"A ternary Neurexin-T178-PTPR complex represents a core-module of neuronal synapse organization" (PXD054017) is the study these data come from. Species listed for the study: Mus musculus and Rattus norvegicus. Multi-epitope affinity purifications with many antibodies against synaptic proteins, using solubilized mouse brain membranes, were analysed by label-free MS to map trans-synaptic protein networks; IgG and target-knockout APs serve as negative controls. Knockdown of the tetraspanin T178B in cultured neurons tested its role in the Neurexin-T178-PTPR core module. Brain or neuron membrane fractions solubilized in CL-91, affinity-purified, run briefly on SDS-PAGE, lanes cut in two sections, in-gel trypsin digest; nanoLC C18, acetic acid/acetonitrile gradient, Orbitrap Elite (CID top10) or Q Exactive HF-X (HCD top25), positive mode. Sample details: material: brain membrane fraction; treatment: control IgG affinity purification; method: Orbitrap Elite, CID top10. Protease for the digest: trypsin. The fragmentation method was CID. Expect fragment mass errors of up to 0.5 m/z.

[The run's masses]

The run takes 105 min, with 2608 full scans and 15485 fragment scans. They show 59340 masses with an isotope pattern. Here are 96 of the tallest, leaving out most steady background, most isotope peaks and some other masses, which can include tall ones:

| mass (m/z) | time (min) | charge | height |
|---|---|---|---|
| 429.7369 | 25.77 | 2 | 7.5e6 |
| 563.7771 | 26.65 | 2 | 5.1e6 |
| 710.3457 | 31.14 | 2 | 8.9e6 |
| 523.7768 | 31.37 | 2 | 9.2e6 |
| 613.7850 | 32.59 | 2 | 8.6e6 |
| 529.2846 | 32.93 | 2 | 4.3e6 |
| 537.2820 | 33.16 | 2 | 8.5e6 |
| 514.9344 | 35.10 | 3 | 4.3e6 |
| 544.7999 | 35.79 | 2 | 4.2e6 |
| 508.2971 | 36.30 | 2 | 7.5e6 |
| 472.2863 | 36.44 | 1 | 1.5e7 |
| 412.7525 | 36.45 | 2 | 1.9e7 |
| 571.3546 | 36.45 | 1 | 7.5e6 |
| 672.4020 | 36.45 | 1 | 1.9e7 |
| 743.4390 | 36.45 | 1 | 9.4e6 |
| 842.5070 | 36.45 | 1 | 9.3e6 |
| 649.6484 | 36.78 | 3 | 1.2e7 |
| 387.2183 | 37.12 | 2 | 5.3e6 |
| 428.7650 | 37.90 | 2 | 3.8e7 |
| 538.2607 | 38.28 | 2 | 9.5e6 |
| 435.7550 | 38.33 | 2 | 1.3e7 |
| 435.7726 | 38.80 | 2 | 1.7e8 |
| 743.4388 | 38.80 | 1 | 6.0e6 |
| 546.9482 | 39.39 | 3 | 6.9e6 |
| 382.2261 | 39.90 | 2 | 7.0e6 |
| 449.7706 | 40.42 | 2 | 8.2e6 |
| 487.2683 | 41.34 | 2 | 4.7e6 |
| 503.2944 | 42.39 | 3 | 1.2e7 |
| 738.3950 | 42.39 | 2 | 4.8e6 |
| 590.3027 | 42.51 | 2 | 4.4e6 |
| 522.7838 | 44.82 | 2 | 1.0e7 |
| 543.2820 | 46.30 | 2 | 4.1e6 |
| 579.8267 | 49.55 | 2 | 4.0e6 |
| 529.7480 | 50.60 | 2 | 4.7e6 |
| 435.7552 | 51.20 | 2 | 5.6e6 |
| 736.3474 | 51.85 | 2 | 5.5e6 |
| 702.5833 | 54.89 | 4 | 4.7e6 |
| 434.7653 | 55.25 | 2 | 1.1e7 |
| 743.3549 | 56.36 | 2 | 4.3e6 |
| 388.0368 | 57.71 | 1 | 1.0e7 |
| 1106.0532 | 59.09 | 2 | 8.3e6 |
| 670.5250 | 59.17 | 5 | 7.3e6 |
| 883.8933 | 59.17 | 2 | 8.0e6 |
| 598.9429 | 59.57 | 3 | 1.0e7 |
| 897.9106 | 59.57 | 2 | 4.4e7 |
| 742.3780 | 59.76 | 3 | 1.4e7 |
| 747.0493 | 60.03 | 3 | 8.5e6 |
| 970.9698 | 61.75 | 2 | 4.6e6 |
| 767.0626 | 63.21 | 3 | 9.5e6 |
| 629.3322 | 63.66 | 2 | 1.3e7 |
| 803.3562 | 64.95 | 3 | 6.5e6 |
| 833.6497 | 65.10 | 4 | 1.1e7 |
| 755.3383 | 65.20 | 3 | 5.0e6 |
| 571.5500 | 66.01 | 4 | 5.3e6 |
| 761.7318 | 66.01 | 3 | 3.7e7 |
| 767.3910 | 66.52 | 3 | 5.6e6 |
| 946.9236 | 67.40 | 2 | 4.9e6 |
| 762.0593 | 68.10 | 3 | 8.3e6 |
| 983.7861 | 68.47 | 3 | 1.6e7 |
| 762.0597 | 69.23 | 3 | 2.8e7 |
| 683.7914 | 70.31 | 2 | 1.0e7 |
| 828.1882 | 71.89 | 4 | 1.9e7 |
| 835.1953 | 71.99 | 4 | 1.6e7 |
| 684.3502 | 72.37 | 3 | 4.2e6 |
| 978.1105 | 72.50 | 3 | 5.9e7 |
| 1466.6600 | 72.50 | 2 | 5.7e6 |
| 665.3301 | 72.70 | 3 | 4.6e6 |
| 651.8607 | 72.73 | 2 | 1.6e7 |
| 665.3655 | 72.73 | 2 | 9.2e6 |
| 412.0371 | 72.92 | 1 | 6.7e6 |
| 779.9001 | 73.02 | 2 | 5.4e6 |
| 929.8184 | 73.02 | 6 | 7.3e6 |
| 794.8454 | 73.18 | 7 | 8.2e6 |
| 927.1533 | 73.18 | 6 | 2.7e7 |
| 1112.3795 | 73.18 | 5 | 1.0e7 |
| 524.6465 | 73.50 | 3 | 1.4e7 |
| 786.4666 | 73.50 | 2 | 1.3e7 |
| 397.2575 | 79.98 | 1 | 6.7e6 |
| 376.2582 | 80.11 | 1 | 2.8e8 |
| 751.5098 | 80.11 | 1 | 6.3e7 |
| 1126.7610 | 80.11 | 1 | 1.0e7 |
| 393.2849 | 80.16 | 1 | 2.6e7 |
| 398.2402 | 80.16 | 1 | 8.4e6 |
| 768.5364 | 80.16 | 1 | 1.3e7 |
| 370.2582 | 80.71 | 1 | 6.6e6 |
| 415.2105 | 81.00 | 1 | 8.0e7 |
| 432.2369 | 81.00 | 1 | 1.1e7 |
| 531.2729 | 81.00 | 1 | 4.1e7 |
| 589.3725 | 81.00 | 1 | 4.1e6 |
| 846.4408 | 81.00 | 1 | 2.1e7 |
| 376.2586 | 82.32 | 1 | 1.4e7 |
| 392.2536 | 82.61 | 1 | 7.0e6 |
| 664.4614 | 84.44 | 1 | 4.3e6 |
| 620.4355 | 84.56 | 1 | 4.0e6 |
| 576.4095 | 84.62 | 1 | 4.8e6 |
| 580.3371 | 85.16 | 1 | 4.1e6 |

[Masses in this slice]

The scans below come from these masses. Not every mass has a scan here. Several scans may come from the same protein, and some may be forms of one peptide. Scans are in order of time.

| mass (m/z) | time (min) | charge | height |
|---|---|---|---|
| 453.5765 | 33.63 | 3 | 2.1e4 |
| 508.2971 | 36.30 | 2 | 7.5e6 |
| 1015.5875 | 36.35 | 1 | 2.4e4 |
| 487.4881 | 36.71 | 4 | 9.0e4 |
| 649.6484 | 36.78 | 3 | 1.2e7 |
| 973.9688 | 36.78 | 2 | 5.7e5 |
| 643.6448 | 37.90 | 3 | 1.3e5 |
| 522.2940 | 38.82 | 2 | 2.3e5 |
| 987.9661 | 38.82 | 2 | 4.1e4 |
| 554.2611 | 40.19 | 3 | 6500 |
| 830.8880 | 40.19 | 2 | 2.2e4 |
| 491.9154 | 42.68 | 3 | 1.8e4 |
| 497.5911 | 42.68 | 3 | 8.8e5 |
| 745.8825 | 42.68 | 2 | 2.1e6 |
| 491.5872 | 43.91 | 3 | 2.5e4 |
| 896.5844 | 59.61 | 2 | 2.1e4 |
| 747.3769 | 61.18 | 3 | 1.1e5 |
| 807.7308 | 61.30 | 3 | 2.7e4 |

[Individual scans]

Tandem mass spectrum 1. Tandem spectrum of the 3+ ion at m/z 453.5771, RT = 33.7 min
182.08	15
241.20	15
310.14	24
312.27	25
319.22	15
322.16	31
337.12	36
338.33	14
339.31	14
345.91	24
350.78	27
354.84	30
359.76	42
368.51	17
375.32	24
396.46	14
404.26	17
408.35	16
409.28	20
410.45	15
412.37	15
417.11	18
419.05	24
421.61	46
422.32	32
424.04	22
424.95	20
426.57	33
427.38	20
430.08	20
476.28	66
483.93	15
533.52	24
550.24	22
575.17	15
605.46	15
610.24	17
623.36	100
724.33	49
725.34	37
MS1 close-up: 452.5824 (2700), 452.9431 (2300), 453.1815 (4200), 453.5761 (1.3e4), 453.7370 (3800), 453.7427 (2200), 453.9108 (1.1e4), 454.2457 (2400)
Assignment: [+27.9949]-QKHQSVFTVTR
Posterior probability: 85%
Peak labels: y3 (375.32), y4 (476.28), y5 (623.36), y5^2+ (312.27), b3 (422.32), b4 (550.24), b5^2+ (319.22), b3-H2O (404.26), b5-H2O^2+ (310.14), b6-H2O^2+ (359.76), b8-H2O^2+ (483.93)

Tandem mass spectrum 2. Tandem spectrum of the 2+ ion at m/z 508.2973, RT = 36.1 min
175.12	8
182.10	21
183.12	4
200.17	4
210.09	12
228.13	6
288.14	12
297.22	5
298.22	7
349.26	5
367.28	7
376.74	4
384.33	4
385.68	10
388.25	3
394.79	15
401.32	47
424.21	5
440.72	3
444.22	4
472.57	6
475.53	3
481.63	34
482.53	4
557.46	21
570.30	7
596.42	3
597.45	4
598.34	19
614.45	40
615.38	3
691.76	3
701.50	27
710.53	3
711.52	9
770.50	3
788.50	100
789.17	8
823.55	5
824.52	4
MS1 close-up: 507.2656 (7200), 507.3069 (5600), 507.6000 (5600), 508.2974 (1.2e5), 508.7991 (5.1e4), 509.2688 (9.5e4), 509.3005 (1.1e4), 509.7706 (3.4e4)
Assignment: QVSSGGVLLR
Posterior probability: 99%
Peak labels: y1 (175.12), y2 (288.14), y3 (401.32), y5 (557.46), y6 (614.45), y7 (701.50), y8 (788.50), y8^2+ (394.79), b2 (228.13), b7 (615.38), y6-H2O (596.42), y8-H2O (770.50), y8-H2O^2+ (385.68), b2-H2O (210.09), b3-H2O (297.22), b3-NH3 (298.22), b7-NH3 (598.34), b8-H2O (710.53), b8-NH3 (711.52), b9-H2O (823.55), a2 (200.17)

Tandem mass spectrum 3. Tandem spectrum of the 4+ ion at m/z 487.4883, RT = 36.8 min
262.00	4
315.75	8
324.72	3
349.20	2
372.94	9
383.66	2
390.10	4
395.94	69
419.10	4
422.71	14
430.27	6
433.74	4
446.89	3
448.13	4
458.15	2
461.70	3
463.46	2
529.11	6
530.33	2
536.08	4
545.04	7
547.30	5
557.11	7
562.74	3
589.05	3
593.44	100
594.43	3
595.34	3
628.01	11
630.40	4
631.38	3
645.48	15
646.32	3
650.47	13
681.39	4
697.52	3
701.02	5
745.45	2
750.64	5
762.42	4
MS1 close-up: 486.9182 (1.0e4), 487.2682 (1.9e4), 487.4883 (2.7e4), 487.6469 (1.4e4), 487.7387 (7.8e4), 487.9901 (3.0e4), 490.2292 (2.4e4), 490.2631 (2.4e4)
Assignment: FNSVVTNPQGHYNPSTGK
Posterior probability: 90%
Peak labels: y11^2+ (593.44), y11^3+ (395.94), y12^2+ (650.47), b2 (262.00), b3 (349.20), b4 (448.13), b5 (547.30), b7 (762.42)

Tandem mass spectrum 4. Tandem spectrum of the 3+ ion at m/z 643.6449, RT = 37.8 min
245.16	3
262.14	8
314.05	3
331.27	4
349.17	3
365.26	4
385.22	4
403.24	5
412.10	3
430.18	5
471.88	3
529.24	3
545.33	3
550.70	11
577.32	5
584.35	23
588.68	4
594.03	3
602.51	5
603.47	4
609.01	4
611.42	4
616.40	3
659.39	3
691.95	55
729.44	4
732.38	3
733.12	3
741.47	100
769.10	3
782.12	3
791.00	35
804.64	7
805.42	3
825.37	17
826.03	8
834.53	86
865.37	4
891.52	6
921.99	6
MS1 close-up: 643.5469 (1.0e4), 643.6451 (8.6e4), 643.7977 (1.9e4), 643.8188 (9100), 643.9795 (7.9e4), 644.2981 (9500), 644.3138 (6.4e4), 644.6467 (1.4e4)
Assignment: FNSVVTNPQGHYNPST[-18.0106]GK
Posterior probability: 15%
Alternative assignments: FNSVVTNPQGHYNPS[-18.0106]TGK [10%]
Positional isomers that this scan does not fully resolve.
Peak labels, taking the likeliest candidate: y9^2+ (471.88), y11^2+ (584.35), y13^2+ (691.95), y14^2+ (741.47), y15^2+ (791.00), y16^2+ (834.53), y17^2+ (891.52), b2 (262.14), b3 (349.17), y16-H2O^2+ (825.37), y16-H2O^3+ (550.70), b2-NH3 (245.16), b5-H2O (529.24)

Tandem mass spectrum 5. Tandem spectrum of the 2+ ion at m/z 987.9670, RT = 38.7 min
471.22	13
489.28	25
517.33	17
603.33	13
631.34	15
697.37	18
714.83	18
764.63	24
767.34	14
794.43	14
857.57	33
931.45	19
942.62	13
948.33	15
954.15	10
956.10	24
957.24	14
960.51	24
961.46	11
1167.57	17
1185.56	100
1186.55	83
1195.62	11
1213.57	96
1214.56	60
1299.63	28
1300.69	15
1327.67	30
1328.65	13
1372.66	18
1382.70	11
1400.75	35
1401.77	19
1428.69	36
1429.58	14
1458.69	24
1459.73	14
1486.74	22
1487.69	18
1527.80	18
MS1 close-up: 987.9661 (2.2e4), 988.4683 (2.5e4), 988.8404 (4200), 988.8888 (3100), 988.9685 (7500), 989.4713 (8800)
Assignment: unknown

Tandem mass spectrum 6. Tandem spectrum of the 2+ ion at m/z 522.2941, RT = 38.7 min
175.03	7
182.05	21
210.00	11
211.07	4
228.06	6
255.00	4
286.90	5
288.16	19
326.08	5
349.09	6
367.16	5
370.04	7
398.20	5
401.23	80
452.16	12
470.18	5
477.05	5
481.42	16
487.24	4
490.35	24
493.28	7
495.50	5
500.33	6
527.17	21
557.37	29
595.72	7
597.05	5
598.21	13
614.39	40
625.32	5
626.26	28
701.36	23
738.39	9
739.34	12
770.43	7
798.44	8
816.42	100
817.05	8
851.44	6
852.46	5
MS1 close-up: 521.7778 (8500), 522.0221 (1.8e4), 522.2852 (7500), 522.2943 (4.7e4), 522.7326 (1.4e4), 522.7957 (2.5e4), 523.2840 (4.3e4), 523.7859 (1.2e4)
Relative to scan 2, this peptide measures about 27.99 Da heavier. The peaks in common include scan 2's b2, y1, y2, y3, y5, y6 and y7. Moved by the same mass: that scan's y8 to 816.42.
Assignment: QVS[+27.9949]SGGVLLR
Posterior probability: 90%
Peak labels: y1 (175.03), y2 (288.16), y3 (401.23), y4 (500.33), y5 (557.37), y6 (614.39), y7 (701.36), y8 (816.42), b2 (228.06), b5 (487.24), y8-H2O (798.44), b2-H2O (210.00), b3-NH3 (326.08), b5-NH3 (470.18), b6-NH3 (527.17), b7-H2O (625.32), b7-NH3 (626.26), b8-H2O (738.39), b8-NH3 (739.34), b9-H2O (851.44)

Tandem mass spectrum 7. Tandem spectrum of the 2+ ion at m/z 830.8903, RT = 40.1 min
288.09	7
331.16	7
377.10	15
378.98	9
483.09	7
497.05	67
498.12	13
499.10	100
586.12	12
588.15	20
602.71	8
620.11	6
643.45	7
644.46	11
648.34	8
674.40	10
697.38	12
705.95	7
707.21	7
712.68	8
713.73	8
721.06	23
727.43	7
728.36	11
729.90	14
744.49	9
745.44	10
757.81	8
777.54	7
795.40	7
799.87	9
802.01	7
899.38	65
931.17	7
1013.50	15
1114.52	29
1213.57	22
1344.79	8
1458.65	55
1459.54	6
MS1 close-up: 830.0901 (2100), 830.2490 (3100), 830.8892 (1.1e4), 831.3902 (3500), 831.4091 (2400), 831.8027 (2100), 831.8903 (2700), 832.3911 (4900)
Assignment: FNSVVTNPQGHYNPS
Posterior probability: 99%
Peak labels: y6 (674.40), y8 (899.38), y9 (1013.50), y10 (1114.52), y11 (1213.57), y14^2+ (757.81), b6 (648.34), b12 (1344.79), b13 (1458.65), b13^2+ (729.90), b3-H2O (331.16), b7-H2O (744.49), b7-NH3 (745.44), b13 isotope (1459.54)

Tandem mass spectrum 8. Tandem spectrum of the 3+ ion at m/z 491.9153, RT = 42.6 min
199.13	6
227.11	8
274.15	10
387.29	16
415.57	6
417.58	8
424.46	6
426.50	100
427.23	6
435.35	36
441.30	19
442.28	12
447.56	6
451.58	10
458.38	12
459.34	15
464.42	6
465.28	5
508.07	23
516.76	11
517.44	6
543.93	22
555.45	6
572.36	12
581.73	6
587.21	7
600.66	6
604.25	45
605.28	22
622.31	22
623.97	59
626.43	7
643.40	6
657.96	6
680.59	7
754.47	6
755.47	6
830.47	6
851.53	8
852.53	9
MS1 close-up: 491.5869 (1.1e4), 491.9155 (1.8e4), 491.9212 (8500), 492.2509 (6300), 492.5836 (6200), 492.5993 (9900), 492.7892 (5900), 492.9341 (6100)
Assignment: [-17.0265]-QTTQYPEANALVR
Posterior probability: 99%
Peak labels: y2 (274.15), y3 (387.29), y4 (458.38), y5 (572.36), y6 (643.40), y8^2+ (435.35), y9^2+ (516.76), b8^2+ (451.58), y4-NH3 (441.30), y7-H2O (754.47), y8-H2O (851.53), y8-H2O^2+ (426.50), y11-H2O^2+ (622.31), b5-H2O (587.21)

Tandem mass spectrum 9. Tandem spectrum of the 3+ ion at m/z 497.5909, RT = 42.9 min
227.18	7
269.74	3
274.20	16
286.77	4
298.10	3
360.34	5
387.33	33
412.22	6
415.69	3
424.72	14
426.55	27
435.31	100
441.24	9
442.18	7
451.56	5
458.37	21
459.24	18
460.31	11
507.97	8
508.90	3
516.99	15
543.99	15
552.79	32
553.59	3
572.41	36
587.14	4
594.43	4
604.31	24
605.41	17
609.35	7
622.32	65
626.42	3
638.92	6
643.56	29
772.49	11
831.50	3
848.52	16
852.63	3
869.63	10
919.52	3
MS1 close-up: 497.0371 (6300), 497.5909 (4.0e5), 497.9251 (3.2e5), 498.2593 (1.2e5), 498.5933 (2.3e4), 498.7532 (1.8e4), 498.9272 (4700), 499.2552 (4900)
Relative to scan 8, the neutral mass is about 17.03 Da heavier. The peaks in common include that scan's y2, y3, y4, y5, y6, y8^2+ and y9^2+.
Assignment: QTTQYPEANALVR
Posterior probability: 99%
Peak labels: y2 (274.20), y3 (387.33), y4 (458.37), y5 (572.41), y5^2+ (286.77), y6 (643.56), y7 (772.49), y8 (869.63), y8^2+ (435.31), y9^2+ (516.99), b5 (622.32), b6^2+ (360.34), b7 (848.52), b7^2+ (424.72), b8 (919.52), b10^2+ (552.79), b11^2+ (609.35), y6-NH3 (626.42), y9-H2O^2+ (507.97), b4-H2O (441.24), b5-H2O (604.31), b7-NH3 (831.50), b7-H2O^2+ (415.69), b10-H2O^2+ (543.99), a5 (594.43)

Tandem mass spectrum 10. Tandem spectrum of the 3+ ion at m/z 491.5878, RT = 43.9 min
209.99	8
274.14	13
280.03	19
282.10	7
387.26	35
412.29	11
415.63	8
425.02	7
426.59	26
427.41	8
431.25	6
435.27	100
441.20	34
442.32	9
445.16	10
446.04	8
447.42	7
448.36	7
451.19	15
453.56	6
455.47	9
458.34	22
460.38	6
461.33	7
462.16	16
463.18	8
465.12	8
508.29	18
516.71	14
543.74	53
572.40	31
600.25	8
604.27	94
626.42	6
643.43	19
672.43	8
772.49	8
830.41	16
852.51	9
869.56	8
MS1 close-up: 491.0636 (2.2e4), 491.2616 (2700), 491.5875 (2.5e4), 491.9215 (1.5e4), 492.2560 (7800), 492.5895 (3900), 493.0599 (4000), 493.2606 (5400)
Assignment: QTT[-18.0106]QYPEANALVR
Posterior probability: 45%
Alternative assignments: QT[-18.0106]TQYPEANALVR [45%]
Positional isomers that this scan does not fully resolve.
Peak labels, taking the likeliest candidate: y2 (274.14), y3 (387.26), y4 (458.34), y5 (572.40), y6 (643.43), y7 (772.49), y8 (869.56), y8^2+ (435.27), y9^2+ (516.71), b4 (441.20), b5 (604.27), b7 (830.41), b7^2+ (415.63), b8^2+ (451.19), b10^2+ (543.74), b11^2+ (600.25), y6-NH3 (626.42), y8-NH3 (852.51), b4 isotope (442.32)

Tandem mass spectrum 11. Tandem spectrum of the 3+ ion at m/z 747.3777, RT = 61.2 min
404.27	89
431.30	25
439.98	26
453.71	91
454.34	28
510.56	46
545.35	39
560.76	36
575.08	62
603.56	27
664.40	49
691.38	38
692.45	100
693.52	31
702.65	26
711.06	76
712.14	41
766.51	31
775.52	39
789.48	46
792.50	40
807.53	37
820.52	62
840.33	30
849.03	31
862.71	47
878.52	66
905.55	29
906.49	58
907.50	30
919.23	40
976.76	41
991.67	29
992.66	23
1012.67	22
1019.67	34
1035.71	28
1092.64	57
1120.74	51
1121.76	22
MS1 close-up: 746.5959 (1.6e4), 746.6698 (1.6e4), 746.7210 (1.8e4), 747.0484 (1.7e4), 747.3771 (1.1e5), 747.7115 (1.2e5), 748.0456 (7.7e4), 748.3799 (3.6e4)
Assignment: no confident match

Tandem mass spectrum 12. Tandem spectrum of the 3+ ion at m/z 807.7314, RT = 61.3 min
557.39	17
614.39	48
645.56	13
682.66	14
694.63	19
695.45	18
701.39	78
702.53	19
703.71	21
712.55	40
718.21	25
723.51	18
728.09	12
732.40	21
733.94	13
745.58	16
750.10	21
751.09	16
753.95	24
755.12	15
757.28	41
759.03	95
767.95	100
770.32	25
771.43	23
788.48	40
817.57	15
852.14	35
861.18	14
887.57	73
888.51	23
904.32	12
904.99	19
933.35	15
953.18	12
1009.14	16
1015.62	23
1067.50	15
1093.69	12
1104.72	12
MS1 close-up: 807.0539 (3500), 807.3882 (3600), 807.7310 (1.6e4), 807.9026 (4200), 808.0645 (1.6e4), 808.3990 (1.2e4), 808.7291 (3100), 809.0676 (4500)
Assignment: VASFC[+57.0215]D[-18.0106]HMFNSKQVSSGGVLLR
Posterior probability: 20%
Alternative assignments: VASFC[+57.0215]DHMFNS[-18.0106]KQVSSGGVLLR [5%]
Positional isomers that this scan does not fully resolve.
Peak labels, taking the likeliest candidate: y5 (557.39), y6 (614.39), y7 (701.39), y8 (788.48), y9 (887.57), y10 (1015.62), y18^2+ (1009.14), b13^2+ (767.95), b14^2+ (817.57), b15^2+ (861.18), b16^2+ (904.32), b20^2+ (1067.50), b13-H2O^2+ (759.03), b15-H2O^2+ (852.14), y7 isotope (702.53), y9 isotope (888.51)

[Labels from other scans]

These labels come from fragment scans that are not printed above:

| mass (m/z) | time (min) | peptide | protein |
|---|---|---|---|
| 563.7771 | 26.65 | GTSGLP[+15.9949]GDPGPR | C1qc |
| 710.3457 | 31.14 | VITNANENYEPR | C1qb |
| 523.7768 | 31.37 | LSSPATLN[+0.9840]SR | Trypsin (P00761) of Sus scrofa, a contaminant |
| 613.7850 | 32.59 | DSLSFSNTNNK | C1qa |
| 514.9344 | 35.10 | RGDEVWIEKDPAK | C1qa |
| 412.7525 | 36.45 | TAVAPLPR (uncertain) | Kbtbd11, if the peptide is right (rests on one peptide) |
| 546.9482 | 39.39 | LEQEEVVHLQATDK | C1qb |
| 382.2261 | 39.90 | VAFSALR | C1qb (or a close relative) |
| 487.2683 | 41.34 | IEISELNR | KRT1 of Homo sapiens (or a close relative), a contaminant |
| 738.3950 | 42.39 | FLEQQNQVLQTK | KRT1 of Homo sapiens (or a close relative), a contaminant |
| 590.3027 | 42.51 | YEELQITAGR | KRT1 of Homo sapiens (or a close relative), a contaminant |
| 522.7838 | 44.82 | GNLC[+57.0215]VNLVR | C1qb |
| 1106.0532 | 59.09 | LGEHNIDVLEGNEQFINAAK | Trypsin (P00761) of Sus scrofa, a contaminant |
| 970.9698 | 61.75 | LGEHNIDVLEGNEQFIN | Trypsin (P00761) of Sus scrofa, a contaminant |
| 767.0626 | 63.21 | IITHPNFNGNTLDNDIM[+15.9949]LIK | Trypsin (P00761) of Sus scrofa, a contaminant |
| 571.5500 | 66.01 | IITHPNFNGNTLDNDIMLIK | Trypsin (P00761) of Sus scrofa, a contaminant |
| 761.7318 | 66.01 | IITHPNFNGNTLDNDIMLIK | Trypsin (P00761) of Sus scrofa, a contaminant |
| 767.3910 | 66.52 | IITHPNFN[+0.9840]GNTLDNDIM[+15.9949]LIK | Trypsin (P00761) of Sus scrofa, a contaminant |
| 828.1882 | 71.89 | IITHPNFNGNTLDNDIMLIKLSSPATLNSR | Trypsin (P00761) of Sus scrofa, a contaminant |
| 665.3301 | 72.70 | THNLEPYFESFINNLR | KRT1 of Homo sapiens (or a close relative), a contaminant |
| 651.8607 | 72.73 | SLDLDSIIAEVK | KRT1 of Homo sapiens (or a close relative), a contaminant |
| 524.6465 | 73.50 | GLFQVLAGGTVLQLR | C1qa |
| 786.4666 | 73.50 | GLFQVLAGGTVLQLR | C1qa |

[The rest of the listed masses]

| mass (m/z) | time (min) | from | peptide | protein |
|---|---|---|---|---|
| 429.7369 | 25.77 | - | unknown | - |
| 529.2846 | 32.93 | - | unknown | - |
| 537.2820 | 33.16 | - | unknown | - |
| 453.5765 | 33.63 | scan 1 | [+27.9949]-QKHQSVFTVTR | C1qc |
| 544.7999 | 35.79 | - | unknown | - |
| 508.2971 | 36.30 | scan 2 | QVSSGGVLLR | C1qc |
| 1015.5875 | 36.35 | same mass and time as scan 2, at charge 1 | QVSSGGVLLR | C1qc |
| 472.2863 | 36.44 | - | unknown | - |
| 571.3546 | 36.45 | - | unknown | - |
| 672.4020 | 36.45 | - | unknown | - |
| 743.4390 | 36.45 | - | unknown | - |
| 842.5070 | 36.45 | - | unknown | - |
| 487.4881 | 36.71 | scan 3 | FNSVVTNPQGHYNPSTGK | C1qc |
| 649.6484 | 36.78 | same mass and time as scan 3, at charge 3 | FNSVVTNPQGHYNPSTGK | C1qc |
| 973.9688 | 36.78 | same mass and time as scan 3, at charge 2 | FNSVVTNPQGHYNPSTGK | C1qc |
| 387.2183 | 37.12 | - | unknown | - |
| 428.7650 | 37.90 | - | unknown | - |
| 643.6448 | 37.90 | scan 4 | FNSVVTNPQGHYNPST[-18.0106]GK (only a guess) | C1qc, if the peptide is right |
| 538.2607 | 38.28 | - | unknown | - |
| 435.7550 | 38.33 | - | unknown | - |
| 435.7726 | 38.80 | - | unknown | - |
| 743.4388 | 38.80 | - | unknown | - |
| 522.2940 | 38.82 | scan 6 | QVS[+27.9949]SGGVLLR | C1qc |
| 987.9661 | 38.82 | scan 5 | unknown | - |
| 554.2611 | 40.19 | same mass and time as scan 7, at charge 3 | FNSVVTNPQGHYNPS | C1qc |
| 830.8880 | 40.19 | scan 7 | FNSVVTNPQGHYNPS | C1qc |
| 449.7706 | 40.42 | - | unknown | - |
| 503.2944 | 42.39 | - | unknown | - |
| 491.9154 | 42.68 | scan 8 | [-17.0265]-QTTQYPEANALVR | C1qc |
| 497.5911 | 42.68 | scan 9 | QTTQYPEANALVR | C1qc |
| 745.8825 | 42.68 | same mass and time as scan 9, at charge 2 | QTTQYPEANALVR | C1qc |
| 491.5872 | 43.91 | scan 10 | QTT[-18.0106]QYPEANALVR (site uncertain) | C1qc |
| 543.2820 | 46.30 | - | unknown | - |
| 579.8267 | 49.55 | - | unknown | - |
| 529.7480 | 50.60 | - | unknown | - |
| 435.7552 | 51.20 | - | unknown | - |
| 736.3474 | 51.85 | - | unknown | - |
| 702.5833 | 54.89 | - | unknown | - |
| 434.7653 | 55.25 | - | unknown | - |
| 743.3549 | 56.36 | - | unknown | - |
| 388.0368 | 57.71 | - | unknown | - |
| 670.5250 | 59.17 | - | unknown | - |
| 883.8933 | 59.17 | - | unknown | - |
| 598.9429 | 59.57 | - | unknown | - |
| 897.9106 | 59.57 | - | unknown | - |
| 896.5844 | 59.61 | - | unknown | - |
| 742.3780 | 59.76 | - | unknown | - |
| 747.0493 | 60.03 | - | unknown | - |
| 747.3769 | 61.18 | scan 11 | unknown | - |
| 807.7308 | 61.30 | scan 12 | VASFC[+57.0215]D[-18.0106]HMFNSKQVSSGGVLLR (only a guess) | C1qc, if the peptide is right |
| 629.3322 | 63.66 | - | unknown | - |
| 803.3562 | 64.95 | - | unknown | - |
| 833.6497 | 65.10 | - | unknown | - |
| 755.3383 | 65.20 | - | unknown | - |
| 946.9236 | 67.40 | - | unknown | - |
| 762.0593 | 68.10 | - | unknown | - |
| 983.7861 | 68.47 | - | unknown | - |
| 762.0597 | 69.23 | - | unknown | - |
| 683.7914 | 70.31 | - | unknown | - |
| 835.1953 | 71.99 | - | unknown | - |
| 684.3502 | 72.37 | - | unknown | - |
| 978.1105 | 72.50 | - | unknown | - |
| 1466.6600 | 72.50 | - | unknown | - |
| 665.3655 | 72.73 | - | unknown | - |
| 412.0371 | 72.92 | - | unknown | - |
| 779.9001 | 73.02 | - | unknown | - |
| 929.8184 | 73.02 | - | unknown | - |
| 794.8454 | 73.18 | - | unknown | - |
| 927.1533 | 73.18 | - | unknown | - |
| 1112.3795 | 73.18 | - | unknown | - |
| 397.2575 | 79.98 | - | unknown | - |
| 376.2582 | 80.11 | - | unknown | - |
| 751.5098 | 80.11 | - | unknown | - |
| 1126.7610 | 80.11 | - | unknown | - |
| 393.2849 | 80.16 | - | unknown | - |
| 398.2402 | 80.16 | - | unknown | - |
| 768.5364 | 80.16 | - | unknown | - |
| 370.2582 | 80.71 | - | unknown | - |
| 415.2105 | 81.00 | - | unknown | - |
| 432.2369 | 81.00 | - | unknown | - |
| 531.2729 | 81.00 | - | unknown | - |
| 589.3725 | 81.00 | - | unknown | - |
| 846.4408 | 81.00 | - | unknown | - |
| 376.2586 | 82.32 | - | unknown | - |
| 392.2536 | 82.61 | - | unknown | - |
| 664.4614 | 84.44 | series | likely an ethoxylated polymer, in a series with steps of C2H4O | - |
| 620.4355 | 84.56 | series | likely an ethoxylated polymer, in a series with steps of C2H4O | - |
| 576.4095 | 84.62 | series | likely an ethoxylated polymer, in a series with steps of C2H4O | - |
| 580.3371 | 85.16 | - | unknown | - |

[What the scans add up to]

- Scans 1, 2, 3, 6, 7, 8, 9 and 10: 5 peptides of Complement C1q subcomponent subunit C (C1qc, Q02105). These scans cover residues 117-158 and 202-211 of its 246 residues. Scans 4 and 12 may belong here too.